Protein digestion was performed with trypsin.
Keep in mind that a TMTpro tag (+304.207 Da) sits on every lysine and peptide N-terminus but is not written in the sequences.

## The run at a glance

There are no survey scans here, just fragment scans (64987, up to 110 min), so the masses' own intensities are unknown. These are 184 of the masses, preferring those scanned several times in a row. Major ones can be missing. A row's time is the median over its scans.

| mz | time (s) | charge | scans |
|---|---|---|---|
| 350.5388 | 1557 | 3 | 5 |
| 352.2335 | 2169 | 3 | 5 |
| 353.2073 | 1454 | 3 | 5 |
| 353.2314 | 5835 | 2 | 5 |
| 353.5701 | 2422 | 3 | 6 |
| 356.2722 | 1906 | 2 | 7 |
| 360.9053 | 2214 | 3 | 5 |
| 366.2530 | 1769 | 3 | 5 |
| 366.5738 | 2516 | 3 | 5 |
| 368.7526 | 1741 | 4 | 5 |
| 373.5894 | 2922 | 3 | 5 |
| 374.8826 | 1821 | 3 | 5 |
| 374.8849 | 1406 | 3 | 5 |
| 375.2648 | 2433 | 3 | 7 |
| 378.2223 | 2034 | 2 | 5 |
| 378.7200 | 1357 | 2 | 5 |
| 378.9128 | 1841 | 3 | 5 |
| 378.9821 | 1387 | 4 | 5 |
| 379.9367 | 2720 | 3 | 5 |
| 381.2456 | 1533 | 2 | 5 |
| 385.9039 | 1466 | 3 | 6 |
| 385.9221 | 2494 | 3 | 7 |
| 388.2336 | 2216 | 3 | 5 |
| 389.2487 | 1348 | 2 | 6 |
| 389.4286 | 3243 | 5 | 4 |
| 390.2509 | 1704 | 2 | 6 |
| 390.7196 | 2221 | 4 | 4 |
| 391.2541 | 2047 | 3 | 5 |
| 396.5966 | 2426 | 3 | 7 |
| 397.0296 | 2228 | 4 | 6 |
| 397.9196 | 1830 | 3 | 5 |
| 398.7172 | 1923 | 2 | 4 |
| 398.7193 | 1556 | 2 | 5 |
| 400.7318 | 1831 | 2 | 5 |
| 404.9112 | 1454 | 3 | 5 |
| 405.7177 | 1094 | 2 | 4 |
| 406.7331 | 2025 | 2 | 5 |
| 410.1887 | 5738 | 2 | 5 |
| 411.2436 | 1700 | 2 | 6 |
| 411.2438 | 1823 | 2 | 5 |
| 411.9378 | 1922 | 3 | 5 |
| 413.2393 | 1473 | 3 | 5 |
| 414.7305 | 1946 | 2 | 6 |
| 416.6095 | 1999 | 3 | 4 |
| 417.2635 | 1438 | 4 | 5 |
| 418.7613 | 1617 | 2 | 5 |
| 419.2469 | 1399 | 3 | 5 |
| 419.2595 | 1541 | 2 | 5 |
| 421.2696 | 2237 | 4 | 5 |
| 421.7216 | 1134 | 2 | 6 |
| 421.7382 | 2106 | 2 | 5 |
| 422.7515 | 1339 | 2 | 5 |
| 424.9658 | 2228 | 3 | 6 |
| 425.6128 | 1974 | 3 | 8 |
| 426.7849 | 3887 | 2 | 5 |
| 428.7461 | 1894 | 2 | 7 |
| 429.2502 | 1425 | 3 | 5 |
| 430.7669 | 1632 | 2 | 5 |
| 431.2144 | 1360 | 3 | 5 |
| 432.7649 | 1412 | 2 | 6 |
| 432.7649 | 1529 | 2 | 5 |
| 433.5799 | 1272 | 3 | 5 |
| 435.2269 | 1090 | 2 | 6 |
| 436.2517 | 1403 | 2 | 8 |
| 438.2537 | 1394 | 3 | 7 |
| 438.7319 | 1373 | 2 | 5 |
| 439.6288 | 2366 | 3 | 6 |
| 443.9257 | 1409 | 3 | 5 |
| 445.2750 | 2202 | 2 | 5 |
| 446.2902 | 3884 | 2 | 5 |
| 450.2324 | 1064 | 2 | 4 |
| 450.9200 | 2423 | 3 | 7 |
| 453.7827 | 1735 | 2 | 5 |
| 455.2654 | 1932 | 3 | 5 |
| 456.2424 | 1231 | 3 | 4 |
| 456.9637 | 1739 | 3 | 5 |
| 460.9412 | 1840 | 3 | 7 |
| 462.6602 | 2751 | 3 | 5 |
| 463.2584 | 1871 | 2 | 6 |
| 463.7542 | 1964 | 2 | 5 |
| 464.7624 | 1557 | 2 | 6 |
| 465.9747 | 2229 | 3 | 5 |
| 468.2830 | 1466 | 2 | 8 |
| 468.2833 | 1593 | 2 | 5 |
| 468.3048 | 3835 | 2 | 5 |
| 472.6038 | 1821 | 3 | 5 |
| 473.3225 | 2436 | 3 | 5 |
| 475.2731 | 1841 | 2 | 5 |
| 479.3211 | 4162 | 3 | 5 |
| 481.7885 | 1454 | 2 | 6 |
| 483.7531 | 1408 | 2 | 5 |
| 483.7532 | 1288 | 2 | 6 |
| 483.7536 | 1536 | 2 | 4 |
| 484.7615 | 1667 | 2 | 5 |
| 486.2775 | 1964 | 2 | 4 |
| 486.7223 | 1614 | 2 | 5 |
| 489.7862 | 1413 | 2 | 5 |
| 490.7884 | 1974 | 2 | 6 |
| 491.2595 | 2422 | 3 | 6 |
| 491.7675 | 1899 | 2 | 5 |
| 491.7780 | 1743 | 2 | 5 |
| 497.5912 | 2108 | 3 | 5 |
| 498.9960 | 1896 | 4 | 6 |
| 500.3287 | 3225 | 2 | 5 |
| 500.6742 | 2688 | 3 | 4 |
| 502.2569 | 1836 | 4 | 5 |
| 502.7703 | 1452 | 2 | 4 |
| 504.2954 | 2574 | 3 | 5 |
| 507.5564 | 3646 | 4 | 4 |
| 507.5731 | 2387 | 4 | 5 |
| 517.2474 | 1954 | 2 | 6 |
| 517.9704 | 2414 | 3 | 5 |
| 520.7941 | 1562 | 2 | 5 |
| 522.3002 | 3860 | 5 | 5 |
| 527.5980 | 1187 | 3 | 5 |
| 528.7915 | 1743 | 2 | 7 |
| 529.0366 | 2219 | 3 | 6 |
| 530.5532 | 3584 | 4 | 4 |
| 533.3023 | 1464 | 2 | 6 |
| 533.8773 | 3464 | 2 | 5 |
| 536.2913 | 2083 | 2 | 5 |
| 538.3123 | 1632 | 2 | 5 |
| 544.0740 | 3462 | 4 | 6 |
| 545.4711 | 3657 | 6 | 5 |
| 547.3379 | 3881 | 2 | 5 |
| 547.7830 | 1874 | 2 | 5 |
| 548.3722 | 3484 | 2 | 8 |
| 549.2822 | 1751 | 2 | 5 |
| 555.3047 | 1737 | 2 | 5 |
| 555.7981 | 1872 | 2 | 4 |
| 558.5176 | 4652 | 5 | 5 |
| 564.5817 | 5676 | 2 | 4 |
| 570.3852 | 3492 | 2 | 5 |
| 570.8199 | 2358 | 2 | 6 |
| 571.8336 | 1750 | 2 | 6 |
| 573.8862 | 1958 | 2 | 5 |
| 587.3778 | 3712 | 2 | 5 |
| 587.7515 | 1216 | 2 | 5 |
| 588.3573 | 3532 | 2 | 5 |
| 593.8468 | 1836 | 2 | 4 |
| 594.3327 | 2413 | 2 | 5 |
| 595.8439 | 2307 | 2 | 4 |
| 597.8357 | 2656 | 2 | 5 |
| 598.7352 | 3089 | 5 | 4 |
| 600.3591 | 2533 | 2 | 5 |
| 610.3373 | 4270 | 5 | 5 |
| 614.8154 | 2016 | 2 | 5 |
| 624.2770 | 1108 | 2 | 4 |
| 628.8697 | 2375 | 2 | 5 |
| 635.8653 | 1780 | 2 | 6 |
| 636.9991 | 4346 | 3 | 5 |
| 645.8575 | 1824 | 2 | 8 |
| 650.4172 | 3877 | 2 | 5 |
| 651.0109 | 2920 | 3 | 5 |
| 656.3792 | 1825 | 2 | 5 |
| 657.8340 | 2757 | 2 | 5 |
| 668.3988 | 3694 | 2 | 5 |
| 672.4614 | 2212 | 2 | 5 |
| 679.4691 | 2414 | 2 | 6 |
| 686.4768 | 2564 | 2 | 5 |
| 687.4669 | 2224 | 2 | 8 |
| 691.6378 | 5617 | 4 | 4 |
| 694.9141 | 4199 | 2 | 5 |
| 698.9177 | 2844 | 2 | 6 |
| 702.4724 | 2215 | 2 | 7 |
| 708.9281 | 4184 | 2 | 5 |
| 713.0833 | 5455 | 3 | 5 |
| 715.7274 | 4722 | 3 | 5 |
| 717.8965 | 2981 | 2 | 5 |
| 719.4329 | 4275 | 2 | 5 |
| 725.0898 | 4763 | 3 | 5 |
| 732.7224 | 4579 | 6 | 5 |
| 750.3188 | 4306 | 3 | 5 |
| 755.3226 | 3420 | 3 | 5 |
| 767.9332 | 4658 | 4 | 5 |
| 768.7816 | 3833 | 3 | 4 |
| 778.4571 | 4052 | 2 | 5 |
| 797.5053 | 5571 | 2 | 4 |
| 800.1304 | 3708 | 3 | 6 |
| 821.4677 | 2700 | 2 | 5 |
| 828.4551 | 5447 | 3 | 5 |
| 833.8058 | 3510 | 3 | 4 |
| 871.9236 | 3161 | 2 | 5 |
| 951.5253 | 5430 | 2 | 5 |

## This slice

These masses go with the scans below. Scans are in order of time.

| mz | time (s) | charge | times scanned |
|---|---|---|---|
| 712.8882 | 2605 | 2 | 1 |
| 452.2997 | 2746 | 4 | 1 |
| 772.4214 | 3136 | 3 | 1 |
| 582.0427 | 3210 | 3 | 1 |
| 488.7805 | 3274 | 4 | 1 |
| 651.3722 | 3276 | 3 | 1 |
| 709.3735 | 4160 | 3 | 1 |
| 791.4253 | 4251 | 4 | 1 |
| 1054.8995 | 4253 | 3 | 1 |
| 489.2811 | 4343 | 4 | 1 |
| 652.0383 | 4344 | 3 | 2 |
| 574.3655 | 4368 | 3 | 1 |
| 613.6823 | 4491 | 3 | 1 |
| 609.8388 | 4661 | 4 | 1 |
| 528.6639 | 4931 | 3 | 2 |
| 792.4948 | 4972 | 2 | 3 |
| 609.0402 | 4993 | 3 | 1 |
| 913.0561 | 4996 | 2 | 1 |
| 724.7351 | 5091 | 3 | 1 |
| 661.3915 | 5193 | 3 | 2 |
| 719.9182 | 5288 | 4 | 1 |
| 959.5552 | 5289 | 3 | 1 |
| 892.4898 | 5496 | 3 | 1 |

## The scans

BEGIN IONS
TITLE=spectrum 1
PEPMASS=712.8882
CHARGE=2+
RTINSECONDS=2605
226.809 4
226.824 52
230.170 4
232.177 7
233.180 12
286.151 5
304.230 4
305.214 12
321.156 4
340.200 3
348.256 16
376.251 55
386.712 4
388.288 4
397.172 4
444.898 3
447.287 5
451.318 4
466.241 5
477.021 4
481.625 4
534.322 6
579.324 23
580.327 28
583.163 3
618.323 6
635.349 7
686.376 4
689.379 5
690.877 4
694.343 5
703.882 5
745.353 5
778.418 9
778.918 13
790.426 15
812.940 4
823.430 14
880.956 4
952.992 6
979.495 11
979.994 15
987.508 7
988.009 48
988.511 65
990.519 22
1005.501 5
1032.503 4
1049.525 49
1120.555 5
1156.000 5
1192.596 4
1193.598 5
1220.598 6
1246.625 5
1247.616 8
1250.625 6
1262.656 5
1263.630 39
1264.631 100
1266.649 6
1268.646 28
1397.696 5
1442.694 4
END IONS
Fragment assignments: [(376.251, "b1"), (1049.525, "y9"), (348.256, "a1"), (790.426, "b5"), (823.430, "y7"), (305.214, "tag ion"), (635.349, "y5"), (618.323, "y5-NH3"), (703.882, "precursor-H2O++"), (689.379, "b4"), (1032.503, "y9-NH3"), (321.156, "y2-NH3")]
Sequences that fit:
#1 APESTPTVYR - 98%

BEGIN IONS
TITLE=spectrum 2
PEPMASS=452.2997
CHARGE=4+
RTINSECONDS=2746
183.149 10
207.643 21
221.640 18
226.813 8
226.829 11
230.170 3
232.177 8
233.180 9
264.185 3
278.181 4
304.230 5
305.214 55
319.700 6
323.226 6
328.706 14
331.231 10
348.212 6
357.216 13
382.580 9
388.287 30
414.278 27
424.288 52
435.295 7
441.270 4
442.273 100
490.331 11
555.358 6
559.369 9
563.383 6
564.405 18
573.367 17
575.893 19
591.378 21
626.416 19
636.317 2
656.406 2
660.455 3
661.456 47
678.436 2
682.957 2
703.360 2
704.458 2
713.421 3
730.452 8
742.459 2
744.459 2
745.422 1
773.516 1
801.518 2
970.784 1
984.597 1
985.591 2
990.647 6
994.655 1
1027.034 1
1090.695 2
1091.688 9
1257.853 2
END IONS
Fragment assignments: [(442.273, "b1"), (305.214, "tag ion"), (661.456, "y3"), (414.278, "a1"), (591.378, "internal TGK"), (626.416, "y6++"), (575.893, "y5++"), (221.640, "b1++"), (564.405, "y2"), (573.367, "b5++"), (328.706, "b3++"), (357.216, "b4++"), (490.331, "internal GK"), (331.231, "y3++"), (382.580, "b5+++"), (348.212, "b4-H2O++"), (319.700, "b3-H2O++"), (555.358, "b2"), (278.181, "b2++"), (713.421, "b4"), (656.406, "b3"), (678.436, "b7++"), (682.957, "y7++"), (704.458, "internal ITGK")]
Sequences that fit:
#1 HITGKPIK - 99%

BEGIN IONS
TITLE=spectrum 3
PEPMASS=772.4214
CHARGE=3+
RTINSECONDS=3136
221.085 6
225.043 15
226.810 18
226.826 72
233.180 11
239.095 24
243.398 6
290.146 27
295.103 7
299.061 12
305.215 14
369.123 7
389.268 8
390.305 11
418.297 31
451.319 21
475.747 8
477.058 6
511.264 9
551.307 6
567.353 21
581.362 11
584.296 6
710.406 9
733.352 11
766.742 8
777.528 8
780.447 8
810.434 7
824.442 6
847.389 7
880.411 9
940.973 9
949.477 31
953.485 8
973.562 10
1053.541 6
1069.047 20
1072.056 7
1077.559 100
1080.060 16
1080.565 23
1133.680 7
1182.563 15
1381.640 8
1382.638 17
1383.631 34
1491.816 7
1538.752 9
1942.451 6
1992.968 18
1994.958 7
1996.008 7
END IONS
Fragment assignments: [(418.297, "b1"), (949.477, "y13++"), (567.353, "y7++"), (1182.563, "b7"), (305.215, "tag ion"), (390.305, "a1"), (581.362, "b2"), (710.406, "b3"), (1538.752, "b10"), (940.973, "y13-NH3++"), (777.528, "y4"), (766.742, "precursor-NH3+++"), (389.268, "y4++"), (953.485, "b5"), (1491.816, "y10"), (1133.680, "y7"), (824.442, "b4")]
Sequences that fit:
#1 IYENENDQVEAVKR - 99%

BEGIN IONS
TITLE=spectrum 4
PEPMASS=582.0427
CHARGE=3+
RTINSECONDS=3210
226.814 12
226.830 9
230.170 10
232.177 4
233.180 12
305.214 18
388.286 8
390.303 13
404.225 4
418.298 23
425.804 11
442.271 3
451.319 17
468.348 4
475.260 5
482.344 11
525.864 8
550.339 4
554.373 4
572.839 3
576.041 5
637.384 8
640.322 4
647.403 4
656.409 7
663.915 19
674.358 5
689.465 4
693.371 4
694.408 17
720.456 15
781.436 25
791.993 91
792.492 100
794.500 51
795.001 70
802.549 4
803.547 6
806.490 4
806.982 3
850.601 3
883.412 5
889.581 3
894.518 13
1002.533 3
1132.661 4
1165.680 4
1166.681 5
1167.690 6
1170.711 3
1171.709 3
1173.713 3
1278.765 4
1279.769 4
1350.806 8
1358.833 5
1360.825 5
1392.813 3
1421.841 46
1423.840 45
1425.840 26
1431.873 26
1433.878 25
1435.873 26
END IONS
Fragment assignments: [(781.436, "y5"), (418.298, "b1"), (663.915, "y7++"), (305.214, "tag ion"), (451.319, "y1"), (694.408, "y4"), (894.518, "y6"), (390.303, "a1"), (425.804, "b2++"), (482.344, "b3++"), (637.384, "y3"), (525.864, "b4++"), (576.041, "precursor-H2O+++"), (647.403, "b7++"), (554.373, "b5++"), (850.601, "b2")]
Sequences that fit:
#1 IKLSGGEK - 99%
Probable second peptide in the scan: DGYADGWAQAGTAR, 3+, precursor 581.62. Ions: y4 404.225, y5 475.260, b3 640.322, y7 674.358, b6 883.412

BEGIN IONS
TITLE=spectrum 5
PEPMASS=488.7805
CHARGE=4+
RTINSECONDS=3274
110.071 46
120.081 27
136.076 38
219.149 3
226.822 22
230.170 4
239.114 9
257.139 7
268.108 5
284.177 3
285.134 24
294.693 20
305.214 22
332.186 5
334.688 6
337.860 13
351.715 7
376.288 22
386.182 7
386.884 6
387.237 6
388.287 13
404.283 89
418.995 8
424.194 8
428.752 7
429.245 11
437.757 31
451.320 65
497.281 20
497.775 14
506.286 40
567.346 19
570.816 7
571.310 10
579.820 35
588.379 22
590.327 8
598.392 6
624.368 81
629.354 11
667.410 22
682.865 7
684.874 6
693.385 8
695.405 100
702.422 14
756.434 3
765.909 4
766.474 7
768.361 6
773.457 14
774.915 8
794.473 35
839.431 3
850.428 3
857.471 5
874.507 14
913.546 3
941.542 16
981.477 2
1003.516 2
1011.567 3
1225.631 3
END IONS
Fragment assignments: [(695.405, "b4"), (404.283, "b1"), (624.368, "b3"), (451.320, "y1"), (110.071, "Imm-H"), (506.286, "y6++"), (136.076, "Imm-Y"), (579.820, "y7++"), (794.473, "b5"), (437.757, "y5++"), (120.081, "Imm-F"), (285.134, "internal FH"), (667.410, "a4"), (376.288, "a1"), (588.379, "y2"), (305.214, "tag ion"), (294.693, "y2++"), (497.281, "y6-H2O++"), (567.346, "b2"), (941.542, "b6"), (773.457, "y4"), (702.422, "y3"), (497.775, "y6-NH3++"), (874.507, "y5"), (337.860, "y6+++"), (629.354, "y8++"), (429.245, "y5-NH3++"), (571.310, "y7-NH3++"), (239.114, "internal HT"), (424.194, "internal HTAN"), (693.385, "y10++"), (590.327, "b8++"), (774.915, "y11++"), (386.182, "internal FHT"), (682.865, "b10++"), (766.474, "a5"), (570.816, "y7-H2O++"), (351.715, "y3++"), (428.752, "y5-H2O++"), (257.139, "internal FH-CO"), (684.874, "y10-NH3++"), (387.237, "y4++"), (386.884, "y7+++"), (765.909, "y11-H2O++"), (913.546, "a6"), (756.434, "y4-NH3"), (1011.567, "y6")]
Sequences that fit:
#1 VYGAVFHTANHK - 99%

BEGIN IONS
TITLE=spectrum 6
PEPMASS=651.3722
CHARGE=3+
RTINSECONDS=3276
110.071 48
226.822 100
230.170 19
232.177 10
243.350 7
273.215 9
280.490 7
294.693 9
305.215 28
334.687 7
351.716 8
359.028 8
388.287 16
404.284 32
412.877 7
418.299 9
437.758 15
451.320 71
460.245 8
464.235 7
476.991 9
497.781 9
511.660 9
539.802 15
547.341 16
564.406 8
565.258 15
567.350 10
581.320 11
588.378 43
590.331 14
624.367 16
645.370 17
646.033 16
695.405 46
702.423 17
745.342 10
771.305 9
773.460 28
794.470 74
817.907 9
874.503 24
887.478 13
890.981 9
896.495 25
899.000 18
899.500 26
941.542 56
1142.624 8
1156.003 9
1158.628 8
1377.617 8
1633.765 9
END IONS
The same neutral mass as scan 5, at another charge and at about the same time. Recurring here: that scan's y1, y2, y2++, y3, y3++, y4, y5 and y5++.
Fragment assignments: [(794.470, "b5"), (451.320, "y1"), (941.542, "b6"), (110.071, "Imm-H"), (695.405, "b4"), (588.378, "y2"), (404.284, "b1"), (773.460, "y4"), (305.215, "tag ion"), (874.503, "y5"), (702.423, "y3"), (645.370, "precursor-H2O+++"), (624.367, "b3"), (539.802, "b7++"), (437.758, "y5++"), (590.331, "b8++"), (581.320, "b8-H2O++"), (567.350, "b2"), (497.781, "y6-NH3++"), (294.693, "y2++"), (1158.628, "y7"), (351.716, "y3++")]
Sequences that fit:
#1 VYGAVFHTANHK - 99%

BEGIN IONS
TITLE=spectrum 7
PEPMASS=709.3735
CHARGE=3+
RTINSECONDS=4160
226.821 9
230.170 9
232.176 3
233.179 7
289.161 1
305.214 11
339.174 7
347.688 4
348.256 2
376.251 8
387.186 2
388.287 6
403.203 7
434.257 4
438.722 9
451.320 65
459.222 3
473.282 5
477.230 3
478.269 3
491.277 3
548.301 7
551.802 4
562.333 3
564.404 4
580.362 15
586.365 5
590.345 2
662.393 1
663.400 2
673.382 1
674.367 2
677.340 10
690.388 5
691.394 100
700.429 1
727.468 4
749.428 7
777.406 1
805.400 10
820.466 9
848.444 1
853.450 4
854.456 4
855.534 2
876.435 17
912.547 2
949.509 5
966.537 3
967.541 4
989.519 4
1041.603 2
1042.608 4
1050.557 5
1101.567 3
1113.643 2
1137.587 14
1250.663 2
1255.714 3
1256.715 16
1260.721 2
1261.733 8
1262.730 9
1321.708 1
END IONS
Fragment assignments: [(876.435, "b6"), (1137.587, "y10"), (305.214, "tag ion"), (677.340, "b4"), (805.400, "b5"), (820.466, "y7"), (749.428, "y6"), (548.301, "b3"), (586.365, "y5"), (1050.557, "y9"), (949.509, "y8"), (473.282, "y4"), (989.519, "b7"), (434.257, "b1"), (477.230, "internal EAYI"), (491.277, "b2"), (1250.663, "y11"), (848.444, "a6"), (289.161, "y2"), (1321.708, "y12"), (777.406, "a5")]
Sequences that fit:
#1 EGGEQAISTEAYIALNR - 99%

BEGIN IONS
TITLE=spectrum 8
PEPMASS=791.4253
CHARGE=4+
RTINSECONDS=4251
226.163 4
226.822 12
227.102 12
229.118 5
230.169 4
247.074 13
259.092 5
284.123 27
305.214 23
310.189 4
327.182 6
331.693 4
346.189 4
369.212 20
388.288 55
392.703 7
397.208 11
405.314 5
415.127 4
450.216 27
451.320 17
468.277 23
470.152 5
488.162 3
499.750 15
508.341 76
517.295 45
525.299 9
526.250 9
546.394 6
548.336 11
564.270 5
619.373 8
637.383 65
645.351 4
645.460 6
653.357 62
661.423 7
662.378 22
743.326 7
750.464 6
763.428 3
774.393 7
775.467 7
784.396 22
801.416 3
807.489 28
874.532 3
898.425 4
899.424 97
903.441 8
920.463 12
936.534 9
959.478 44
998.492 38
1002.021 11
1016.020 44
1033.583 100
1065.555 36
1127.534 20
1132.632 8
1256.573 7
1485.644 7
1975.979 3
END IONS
Fragment assignments: [(1033.583, "y7"), (899.424, "b5"), (508.341, "y2"), (637.383, "y3"), (653.357, "b3"), (517.295, "y7++"), (959.478, "b11++"), (1016.020, "b12++"), (998.492, "b6"), (1065.555, "b13++"), (807.489, "y5"), (284.123, "internal PEG"), (468.277, "b1"), (305.214, "tag ion"), (662.378, "internal NDK"), (784.396, "b4"), (1127.534, "b7"), (451.320, "y1"), (247.074, "internal MD"), (227.102, "internal PE"), (548.336, "internal DK"), (397.208, "internal PEGI"), (526.250, "internal PEGIE"), (525.299, "b2"), (936.534, "y6"), (619.373, "y3-H2O"), (775.467, "internal NDKL"), (1485.644, "b10"), (1256.573, "b8"), (661.423, "internal DKL"), (645.460, "internal KLV"), (546.394, "internal KL"), (750.464, "y4"), (229.118, "internal VE"), (259.092, "internal EE"), (310.189, "y3-H2O++"), (226.163, "y1++"), (488.162, "internal EEND")]
Sequences that fit:
#1 YGQMDVEENDKLVPEGIEGK - 99%

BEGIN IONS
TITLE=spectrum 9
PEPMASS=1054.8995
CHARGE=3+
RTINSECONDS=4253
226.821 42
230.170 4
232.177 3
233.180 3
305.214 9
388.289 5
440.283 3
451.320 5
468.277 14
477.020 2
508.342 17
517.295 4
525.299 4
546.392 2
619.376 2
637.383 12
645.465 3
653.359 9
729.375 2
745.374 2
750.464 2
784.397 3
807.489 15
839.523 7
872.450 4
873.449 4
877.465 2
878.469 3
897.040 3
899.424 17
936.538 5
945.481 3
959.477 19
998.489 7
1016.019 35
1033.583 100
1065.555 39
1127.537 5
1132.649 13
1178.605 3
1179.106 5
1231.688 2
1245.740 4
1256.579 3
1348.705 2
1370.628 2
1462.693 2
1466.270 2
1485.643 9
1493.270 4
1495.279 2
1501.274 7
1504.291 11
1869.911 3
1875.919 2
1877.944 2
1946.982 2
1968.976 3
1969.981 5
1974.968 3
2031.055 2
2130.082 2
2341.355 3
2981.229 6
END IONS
The same neutral mass as scan 8, at another charge and at about the same time. Shared peaks include scan 8's y1, y2, y3, y4, y5, y6, y7 and y7++.
Fragment assignments: [(1033.583, "y7"), (1065.555, "b13++"), (1016.019, "b12++"), (959.477, "b11++"), (899.424, "b5"), (508.342, "y2"), (807.489, "y5"), (468.277, "b1"), (1132.649, "y8"), (637.383, "y3"), (305.214, "tag ion"), (653.359, "b3"), (1485.643, "b10"), (839.523, "y10++"), (998.489, "b6"), (451.320, "y1"), (1127.537, "b7"), (1179.106, "b15++ isotope"), (936.538, "y6"), (525.299, "b2"), (1245.740, "y9"), (517.295, "y7++"), (645.465, "internal KLV"), (440.283, "a1"), (784.397, "b4"), (1256.579, "b8"), (1178.605, "b15++"), (897.040, "y11++"), (2130.082, "b13"), (750.464, "y4"), (2031.055, "b12"), (1370.628, "b9"), (546.392, "internal KL"), (619.376, "y3-H2O")]
Sequences that fit:
#1 YGQMDVEENDKLVPEGIEGK - 99%

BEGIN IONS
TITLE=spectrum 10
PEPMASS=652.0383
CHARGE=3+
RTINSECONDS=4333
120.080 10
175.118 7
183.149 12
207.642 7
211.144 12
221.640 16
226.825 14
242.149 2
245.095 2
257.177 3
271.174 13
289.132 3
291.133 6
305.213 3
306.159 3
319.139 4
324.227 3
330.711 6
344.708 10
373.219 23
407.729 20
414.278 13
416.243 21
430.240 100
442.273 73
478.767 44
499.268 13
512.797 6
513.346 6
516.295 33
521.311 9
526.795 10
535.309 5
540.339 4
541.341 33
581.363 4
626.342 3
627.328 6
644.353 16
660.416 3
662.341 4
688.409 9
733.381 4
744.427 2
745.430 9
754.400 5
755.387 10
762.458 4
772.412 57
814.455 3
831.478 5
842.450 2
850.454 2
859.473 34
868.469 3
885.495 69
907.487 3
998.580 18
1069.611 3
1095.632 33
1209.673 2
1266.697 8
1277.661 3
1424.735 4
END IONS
Fragment assignments: [(430.240, "b5++"), (442.273, "b1"), (885.495, "y7"), (772.412, "y6"), (478.767, "b6++"), (859.473, "b5"), (1095.632, "y9"), (516.295, "y4"), (541.341, "b2"), (373.219, "b4++"), (998.580, "y8"), (644.353, "y5"), (221.640, "b1++"), (271.174, "b2++"), (499.268, "y4-NH3"), (414.278, "a1"), (211.144, "internal PL"), (183.149, "internal PL-CO"), (755.387, "y6-NH3"), (526.795, "b7-NH3++"), (120.080, "Imm-F"), (344.708, "b3++"), (745.430, "b4"), (688.409, "b3"), (1266.697, "y11"), (175.118, "y1"), (513.346, "a2"), (627.328, "y5-NH3"), (831.478, "a5"), (535.309, "b7++"), (319.139, "internal FGN"), (305.213, "tag ion"), (289.132, "y2-NH3"), (324.227, "internal PLI"), (660.416, "a3"), (868.469, "y7-NH3"), (306.159, "y2"), (1069.611, "b7"), (842.450, "b5-NH3"), (1209.673, "y10"), (242.149, "internal IQ")]
Sequences that fit:
#1 HVFGNPLIQQPLMR - 99%

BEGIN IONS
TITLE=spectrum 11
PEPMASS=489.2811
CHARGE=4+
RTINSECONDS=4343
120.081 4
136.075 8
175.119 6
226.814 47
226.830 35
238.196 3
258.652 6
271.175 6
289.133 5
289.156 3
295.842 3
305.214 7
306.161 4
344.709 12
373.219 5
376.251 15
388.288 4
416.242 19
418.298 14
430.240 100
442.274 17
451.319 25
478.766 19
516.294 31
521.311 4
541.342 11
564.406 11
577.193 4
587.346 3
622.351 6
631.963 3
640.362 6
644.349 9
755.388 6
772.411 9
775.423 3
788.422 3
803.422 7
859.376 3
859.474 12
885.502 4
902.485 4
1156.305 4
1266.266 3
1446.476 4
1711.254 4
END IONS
The same neutral mass as scan 10, in a different charge state and at about the same time. The peaks in common include scan 10's b5++, b6++, y1, y2, y4, y5, y6 and y7.
Fragment assignments: [(430.240, "b5++"), (516.294, "y4"), (478.766, "b6++"), (442.274, "b1"), (344.709, "b3++"), (859.474, "b5"), (541.342, "b2"), (644.349, "y5"), (772.411, "y6"), (305.214, "tag ion"), (258.652, "y4++"), (175.119, "y1"), (271.175, "b2++"), (755.388, "y6-NH3"), (373.219, "b4++"), (289.133, "y2-NH3"), (885.502, "y7"), (120.081, "Imm-F"), (306.161, "y2")]
Sequences that fit:
#1 HVFGNPLIQQPLMR - 99%

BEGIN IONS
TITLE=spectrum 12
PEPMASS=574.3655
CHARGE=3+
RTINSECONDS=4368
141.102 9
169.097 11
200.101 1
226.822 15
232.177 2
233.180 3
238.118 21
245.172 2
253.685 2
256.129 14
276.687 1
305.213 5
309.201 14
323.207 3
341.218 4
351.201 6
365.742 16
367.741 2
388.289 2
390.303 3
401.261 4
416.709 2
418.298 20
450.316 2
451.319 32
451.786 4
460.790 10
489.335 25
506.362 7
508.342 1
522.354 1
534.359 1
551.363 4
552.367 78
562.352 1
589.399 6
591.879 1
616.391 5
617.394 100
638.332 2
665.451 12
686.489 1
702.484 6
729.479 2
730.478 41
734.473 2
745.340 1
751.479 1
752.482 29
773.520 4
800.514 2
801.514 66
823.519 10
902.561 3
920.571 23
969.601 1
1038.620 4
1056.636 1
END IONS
Fragment assignments: [(617.394, "b3"), (552.367, "y2"), (801.514, "b5"), (730.478, "b4"), (451.319, "y1"), (752.482, "y4"), (489.335, "b2"), (920.571, "y6"), (238.118, "internal PAS-H2O"), (418.298, "b1"), (256.129, "internal PAS"), (665.451, "y3"), (169.097, "internal AP"), (823.519, "y5"), (460.790, "y6++"), (141.102, "internal AP-CO"), (589.399, "a3"), (702.484, "a4"), (305.213, "tag ion"), (1038.620, "b8-H2O"), (451.786, "y6-H2O++"), (773.520, "a5"), (390.303, "a1"), (902.561, "y6-H2O"), (367.741, "y4-H2O++"), (734.473, "y4-H2O"), (200.101, "internal AQ"), (276.687, "y2++"), (1056.636, "b8"), (969.601, "b7"), (534.359, "y2-H2O")]
Sequences that fit:
#1 LAQLAPASITK - 99%

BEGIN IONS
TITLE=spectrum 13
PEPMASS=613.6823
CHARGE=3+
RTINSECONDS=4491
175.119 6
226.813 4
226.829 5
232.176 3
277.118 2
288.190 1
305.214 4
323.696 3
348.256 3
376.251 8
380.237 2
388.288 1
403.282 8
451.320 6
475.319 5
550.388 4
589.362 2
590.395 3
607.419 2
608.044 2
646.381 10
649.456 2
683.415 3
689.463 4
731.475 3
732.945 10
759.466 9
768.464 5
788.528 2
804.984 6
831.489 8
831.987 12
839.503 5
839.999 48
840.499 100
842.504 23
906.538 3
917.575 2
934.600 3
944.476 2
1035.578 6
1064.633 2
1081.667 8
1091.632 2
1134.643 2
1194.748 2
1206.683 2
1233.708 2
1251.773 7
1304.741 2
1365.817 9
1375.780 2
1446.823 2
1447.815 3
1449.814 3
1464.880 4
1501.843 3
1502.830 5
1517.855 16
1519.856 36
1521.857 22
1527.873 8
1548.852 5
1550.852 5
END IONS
Fragment assignments: [(451.320, "y1"), (550.388, "y2"), (305.214, "tag ion"), (944.476, "b6"), (649.456, "y3")]
Sequences that fit:
#1 GFFSSNVM(ox)VVK - 90%
Probable second peptide in the scan: AVNGLFEVVKR, 3+, precursor 614.05. Ions: y1 175.119, b2 475.319, b3 589.362, y2 607.419, b4 646.381, b5 759.466, b6 906.538, y5 934.600, b7 1035.578, y6 1081.667, b8 1134.643, y7 1194.748, b9 1233.708, y8 1251.773, y9 1365.817, y10 1464.880

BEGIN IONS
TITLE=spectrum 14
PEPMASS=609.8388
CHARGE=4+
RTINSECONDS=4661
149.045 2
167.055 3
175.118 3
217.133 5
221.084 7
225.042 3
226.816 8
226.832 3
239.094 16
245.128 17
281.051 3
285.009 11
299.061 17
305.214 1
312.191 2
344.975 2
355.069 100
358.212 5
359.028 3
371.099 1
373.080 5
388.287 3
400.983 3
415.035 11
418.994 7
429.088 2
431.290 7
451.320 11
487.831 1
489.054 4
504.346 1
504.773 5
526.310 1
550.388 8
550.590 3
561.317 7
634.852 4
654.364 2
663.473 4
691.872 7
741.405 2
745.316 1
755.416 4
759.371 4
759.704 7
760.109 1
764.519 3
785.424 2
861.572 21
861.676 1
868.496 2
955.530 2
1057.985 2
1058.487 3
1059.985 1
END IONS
Fragment assignments: [(561.317, "b7++"), (691.872, "b9++"), (504.773, "b6++"), (634.852, "b8++"), (755.416, "y6"), (175.118, "y1"), (654.364, "y5"), (868.496, "y7"), (741.405, "b10++"), (955.530, "y8"), (305.214, "tag ion"), (526.310, "y4")]
Sequences that fit:
#1 RGTPYEIFNVSLTQTLHR - 90%

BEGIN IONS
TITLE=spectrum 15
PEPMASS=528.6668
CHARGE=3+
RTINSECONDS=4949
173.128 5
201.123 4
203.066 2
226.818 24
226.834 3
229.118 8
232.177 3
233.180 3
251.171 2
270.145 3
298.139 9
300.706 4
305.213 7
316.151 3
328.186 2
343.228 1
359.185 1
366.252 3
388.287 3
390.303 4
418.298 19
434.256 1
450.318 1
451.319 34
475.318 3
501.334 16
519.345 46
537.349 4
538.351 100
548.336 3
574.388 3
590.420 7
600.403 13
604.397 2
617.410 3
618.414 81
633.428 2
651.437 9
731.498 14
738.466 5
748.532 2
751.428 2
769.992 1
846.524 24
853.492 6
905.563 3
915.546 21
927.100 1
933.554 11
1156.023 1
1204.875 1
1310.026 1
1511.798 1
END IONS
Fragment assignments: [(538.351, "y2"), (618.414, "b3"), (519.345, "b2"), (451.319, "y1"), (846.524, "b5"), (915.546, "b6-H2O"), (418.298, "b1"), (501.334, "b2-H2O"), (731.498, "b4"), (600.403, "b3-H2O"), (933.554, "b6"), (298.139, "internal LDS-H2O"), (651.437, "y3"), (229.118, "internal LD"), (590.420, "a3"), (305.213, "tag ion"), (853.492, "y5"), (738.466, "y4"), (173.128, "internal TV-CO"), (201.123, "internal TV"), (390.303, "a1"), (905.563, "a6"), (316.151, "internal LDS"), (328.186, "internal VLD"), (633.428, "y3-H2O"), (203.066, "internal DS")]
Sequences that fit:
#1 LTVLDSLSK - 99%

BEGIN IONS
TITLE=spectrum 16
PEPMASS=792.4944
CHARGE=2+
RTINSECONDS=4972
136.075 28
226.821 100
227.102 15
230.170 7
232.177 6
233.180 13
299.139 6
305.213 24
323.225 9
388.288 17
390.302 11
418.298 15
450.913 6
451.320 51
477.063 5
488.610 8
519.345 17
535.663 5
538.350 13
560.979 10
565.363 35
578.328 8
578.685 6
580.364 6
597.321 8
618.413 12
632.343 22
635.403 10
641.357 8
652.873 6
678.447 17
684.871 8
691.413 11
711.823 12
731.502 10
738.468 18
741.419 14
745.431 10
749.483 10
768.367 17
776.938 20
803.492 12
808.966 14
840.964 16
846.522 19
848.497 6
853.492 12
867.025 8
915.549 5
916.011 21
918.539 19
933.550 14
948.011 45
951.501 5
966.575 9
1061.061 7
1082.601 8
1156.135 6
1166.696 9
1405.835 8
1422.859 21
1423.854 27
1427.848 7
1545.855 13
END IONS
The same neutral mass as scan 15, in a different charge state and at about the same time. The peaks in common include scan 15's b3, b4, b5, b6, y1, y2, y4 and y5.
Fragment assignments: [(451.320, "y1"), (305.213, "tag ion"), (846.522, "b5"), (738.468, "y4"), (519.345, "b2"), (418.298, "b1"), (933.550, "b6"), (538.350, "y2"), (618.413, "b3"), (853.492, "y5"), (390.302, "a1"), (731.502, "b4"), (1166.696, "y8"), (966.575, "y6"), (915.549, "b6-H2O")]
Sequences that fit:
#1 LTVLDSLSK - 99%

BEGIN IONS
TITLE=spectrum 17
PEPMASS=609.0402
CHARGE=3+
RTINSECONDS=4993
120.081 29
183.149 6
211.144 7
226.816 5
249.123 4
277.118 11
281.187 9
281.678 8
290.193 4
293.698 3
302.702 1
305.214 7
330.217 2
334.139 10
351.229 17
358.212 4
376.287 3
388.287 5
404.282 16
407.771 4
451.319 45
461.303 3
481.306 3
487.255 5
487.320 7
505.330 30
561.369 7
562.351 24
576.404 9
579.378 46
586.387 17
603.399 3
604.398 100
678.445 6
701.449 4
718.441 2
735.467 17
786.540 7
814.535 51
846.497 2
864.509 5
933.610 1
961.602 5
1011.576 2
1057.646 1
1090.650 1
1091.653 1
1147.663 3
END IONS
Fragment assignments: [(604.398, "b3"), (814.535, "b5"), (579.378, "y2"), (451.319, "y1"), (505.330, "b2"), (120.081, "Imm-F"), (562.351, "y2-NH3"), (586.387, "b3-H2O"), (735.467, "y4"), (404.282, "b1"), (277.118, "internal FE"), (334.139, "internal FEG"), (576.404, "a3"), (281.678, "y2-NH3++"), (305.214, "tag ion"), (211.144, "internal PL"), (487.320, "b2-H2O"), (786.540, "a5"), (561.369, "y2-H2O"), (678.445, "y3"), (183.149, "internal PL-CO"), (487.255, "internal PLFE"), (864.509, "y5"), (961.602, "b6"), (249.123, "internal FE-CO"), (358.212, "internal PLF"), (290.193, "y2++"), (701.449, "b4"), (376.287, "a1"), (1147.663, "b8"), (718.441, "y4-NH3"), (1011.576, "y6"), (846.497, "y5-H2O"), (933.610, "a6"), (1091.653, "b7 isotope"), (1090.650, "b7")]
Sequences that fit:
#1 VTVPLFEGVQK - 99%

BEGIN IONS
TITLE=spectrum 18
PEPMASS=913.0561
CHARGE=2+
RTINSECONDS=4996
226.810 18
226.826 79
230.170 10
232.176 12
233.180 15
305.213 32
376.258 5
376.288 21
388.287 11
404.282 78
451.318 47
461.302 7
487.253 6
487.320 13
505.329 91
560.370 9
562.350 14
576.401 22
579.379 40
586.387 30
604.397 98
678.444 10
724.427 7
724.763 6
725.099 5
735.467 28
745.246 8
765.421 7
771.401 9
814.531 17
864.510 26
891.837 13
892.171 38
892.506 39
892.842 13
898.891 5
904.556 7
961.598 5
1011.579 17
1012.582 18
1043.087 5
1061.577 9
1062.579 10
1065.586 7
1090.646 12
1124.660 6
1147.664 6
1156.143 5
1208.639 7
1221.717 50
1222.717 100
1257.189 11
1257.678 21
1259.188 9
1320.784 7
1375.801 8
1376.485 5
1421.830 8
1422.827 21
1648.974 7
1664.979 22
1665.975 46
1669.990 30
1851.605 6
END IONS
Same neutral mass as scan 17, at another charge and at about the same time. Shared peaks include scan 17's b7, b8, y1, y2, y3, y4, y5 and y6.
Fragment assignments: [(604.397, "b3"), (505.329, "b2"), (404.282, "b1"), (1221.717, "y8"), (451.318, "y1"), (579.379, "y2"), (305.213, "tag ion"), (586.387, "b3-H2O"), (735.467, "y4"), (864.510, "y5"), (576.401, "a3"), (376.288, "a1"), (1012.582, "y6 isotope"), (1011.579, "y6"), (814.531, "b5"), (562.350, "y2-NH3"), (487.320, "b2-H2O"), (1090.646, "b7"), (678.444, "y3"), (1421.830, "y10"), (1320.784, "y9"), (1124.660, "y7"), (487.253, "internal PLFE"), (1147.664, "b8"), (961.598, "b6")]
Sequences that fit:
#1 VTVPLFEGVQK - 99%

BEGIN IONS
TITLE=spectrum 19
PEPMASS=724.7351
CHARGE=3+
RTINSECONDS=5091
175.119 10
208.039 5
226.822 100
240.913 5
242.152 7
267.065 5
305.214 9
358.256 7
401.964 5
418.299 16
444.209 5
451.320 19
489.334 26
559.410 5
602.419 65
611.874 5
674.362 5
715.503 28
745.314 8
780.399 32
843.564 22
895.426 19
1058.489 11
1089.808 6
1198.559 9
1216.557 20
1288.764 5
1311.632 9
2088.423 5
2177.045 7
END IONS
Fragment assignments: [(602.419, "b3"), (780.399, "y7"), (715.503, "b4"), (489.334, "b2"), (843.564, "b5"), (1216.557, "y11"), (895.426, "y8"), (418.299, "b1"), (1058.489, "y9"), (175.119, "y1"), (1311.632, "y12-H2O"), (305.214, "tag ion"), (242.152, "internal IQ")]
Sequences that fit:
#1 LAIIQLGTYDGTVYNAR - 99%

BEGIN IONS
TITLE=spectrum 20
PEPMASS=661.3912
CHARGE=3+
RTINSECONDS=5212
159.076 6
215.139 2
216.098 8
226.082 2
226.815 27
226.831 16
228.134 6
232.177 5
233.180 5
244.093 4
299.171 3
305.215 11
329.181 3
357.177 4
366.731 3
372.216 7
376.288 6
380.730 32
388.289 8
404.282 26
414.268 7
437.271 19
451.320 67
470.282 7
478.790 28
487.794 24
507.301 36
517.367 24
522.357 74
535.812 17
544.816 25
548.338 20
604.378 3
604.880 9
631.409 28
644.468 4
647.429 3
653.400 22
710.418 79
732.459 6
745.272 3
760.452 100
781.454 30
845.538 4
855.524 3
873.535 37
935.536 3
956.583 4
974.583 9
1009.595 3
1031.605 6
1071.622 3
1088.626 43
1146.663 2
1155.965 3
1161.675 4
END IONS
Fragment assignments: [(760.452, "b4"), (710.418, "y4"), (522.357, "y2"), (451.320, "y1"), (1088.626, "b8"), (873.535, "b5"), (781.454, "y5"), (631.409, "b3"), (404.282, "b1"), (517.367, "b2"), (653.400, "y3"), (305.215, "tag ion"), (974.583, "b6"), (216.098, "internal TGG"), (376.288, "a1"), (228.134, "internal IN"), (1031.605, "b7"), (732.459, "a4"), (159.076, "internal TG"), (845.538, "a5"), (244.093, "internal NQ(deam)"), (357.177, "internal INQ(deam)"), (299.171, "internal GGLA"), (855.524, "b5-H2O"), (329.181, "internal LTGG"), (215.139, "internal LT")]
Sequences that fit:
#1 VINQ(deam)LTGGLAGMAK - 98%

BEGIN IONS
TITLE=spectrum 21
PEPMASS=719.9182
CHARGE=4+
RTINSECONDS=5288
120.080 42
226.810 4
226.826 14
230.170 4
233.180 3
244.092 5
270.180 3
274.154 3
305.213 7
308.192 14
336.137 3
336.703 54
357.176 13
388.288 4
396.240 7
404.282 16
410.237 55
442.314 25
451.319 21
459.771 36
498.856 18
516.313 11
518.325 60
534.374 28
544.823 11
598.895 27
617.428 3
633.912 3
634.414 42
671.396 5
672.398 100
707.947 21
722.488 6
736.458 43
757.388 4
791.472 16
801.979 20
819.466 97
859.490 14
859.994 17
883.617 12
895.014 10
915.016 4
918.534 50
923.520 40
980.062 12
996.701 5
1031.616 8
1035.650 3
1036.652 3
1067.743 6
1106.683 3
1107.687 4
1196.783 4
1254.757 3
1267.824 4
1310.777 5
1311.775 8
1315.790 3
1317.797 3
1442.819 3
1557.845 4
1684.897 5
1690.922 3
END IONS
Fragment assignments: [(672.398, "b4"), (819.466, "b5"), (518.325, "b2"), (918.534, "b6"), (736.458, "y8++"), (120.080, "Imm-F"), (634.414, "y6++"), (923.520, "y12++"), (534.374, "y4++"), (598.895, "y5++"), (442.314, "y2++"), (707.947, "y7++"), (451.319, "y1"), (801.979, "y9++"), (498.856, "y3++"), (859.994, "y10++ isotope"), (791.472, "a5"), (404.282, "b1"), (859.490, "y10++"), (357.176, "internal LGAD"), (980.062, "y13++"), (883.617, "y2"), (895.014, "y11++"), (1031.616, "b7"), (305.213, "tag ion"), (1067.743, "y4"), (244.092, "internal GAD"), (996.701, "y3"), (1267.824, "y6"), (1196.783, "y5"), (270.180, "internal VLG"), (617.428, "internal AIK"), (336.137, "internal MGF")]
Sequences that fit:
#1 VNPGFVLGADMGFAEAIKK - 99%

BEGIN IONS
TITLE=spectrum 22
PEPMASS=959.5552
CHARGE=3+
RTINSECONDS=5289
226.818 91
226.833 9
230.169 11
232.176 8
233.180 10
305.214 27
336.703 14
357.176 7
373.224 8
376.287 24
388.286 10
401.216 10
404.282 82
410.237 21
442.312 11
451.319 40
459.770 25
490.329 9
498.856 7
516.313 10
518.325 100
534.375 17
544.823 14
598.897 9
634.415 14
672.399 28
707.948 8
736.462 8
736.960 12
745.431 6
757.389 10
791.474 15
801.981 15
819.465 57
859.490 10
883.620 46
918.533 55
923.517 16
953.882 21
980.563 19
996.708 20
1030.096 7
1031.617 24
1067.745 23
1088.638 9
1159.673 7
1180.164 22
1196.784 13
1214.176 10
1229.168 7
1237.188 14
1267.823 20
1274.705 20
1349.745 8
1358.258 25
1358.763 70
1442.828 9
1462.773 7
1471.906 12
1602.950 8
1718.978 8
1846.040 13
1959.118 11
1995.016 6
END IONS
The same neutral mass as scan 21, at another charge and at about the same time. The peaks in common include that scan's y5++, y6, y6++, y7++, y8++, y9++, y10++ and y12++.
Fragment assignments: [(518.325, "b2"), (404.282, "b1"), (819.465, "b5"), (918.533, "b6"), (883.620, "y2"), (451.319, "y1"), (672.399, "b4"), (305.214, "tag ion"), (1031.617, "b7"), (376.287, "a1"), (1067.745, "y4"), (1180.164, "y17++"), (953.882, "precursor-NH3+++"), (1274.705, "b10"), (996.708, "y3"), (1267.823, "y6"), (534.375, "y4++"), (923.517, "y12++"), (791.474, "a5"), (801.981, "y9++"), (1237.188, "y18++"), (634.415, "y6++"), (1846.040, "y12"), (1196.784, "y5"), (1471.906, "y8"), (736.960, "y8++ isotope"), (442.312, "y2++"), (1959.118, "y13"), (859.490, "y10++"), (401.216, "internal PGFV"), (598.897, "y5++"), (1088.638, "b8"), (490.329, "a2"), (707.948, "y7++"), (736.462, "y8++"), (1602.950, "y9"), (357.176, "internal LGAD"), (1159.673, "b9"), (1462.773, "b12"), (498.856, "y3++")]
Sequences that fit:
#1 VNPGFVLGADMGFAEAIKK - 99%

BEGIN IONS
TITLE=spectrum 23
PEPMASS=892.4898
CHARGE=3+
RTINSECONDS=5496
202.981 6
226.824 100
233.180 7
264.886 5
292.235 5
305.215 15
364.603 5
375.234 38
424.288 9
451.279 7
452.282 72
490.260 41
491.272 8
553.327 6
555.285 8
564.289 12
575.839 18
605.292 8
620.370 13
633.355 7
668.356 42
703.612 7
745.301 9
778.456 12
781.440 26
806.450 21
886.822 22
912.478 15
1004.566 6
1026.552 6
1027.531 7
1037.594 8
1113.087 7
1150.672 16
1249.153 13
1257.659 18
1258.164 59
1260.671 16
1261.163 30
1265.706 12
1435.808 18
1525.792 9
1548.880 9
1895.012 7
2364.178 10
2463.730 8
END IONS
Fragment assignments: [(452.282, "b1"), (668.356, "b3"), (490.260, "y4"), (375.234, "y3"), (781.440, "b4"), (886.822, "precursor-NH3+++"), (1435.808, "y10"), (575.839, "y7++"), (1150.672, "y7"), (305.215, "tag ion"), (912.478, "b5"), (1265.706, "y8"), (424.288, "a1"), (1525.792, "b11"), (1548.880, "y11"), (1037.594, "y6"), (605.292, "y5"), (1895.012, "y14"), (633.355, "y8++"), (1004.566, "y15++"), (553.327, "b2")]
Sequences that fit:
#1 FTDIMNTLGLDLKDDSLR - 99%

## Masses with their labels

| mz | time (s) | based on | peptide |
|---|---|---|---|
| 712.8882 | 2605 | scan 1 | APESTPTVYR |
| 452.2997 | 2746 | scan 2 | HITGKPIK |
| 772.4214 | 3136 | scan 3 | IYENENDQVEAVKR |
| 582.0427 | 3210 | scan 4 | IKLSGGEK |
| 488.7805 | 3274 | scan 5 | VYGAVFHTANHK |
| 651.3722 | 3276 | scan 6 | VYGAVFHTANHK |
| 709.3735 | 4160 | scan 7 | EGGEQAISTEAYIALNR |
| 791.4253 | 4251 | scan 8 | YGQMDVEENDKLVPEGIEGK |
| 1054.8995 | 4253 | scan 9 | YGQMDVEENDKLVPEGIEGK |
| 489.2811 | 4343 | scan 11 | HVFGNPLIQQPLMR |
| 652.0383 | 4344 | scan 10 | HVFGNPLIQQPLMR |
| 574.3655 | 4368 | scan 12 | LAQLAPASITK |
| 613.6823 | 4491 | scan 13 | GFFSSNVM(ox)VVK |
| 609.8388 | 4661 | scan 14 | RGTPYEIFNVSLTQTLHR |
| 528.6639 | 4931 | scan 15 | LTVLDSLSK |
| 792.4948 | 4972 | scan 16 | LTVLDSLSK |
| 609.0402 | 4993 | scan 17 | VTVPLFEGVQK |
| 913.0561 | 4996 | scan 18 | VTVPLFEGVQK |
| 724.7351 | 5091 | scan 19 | LAIIQLGTYDGTVYNAR |
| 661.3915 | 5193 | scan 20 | VINQ(deam)LTGGLAGMAK |
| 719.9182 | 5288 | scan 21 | VNPGFVLGADMGFAEAIKK |
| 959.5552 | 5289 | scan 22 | VNPGFVLGADMGFAEAIKK |
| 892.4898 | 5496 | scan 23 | FTDIMNTLGLDLKDDSLR |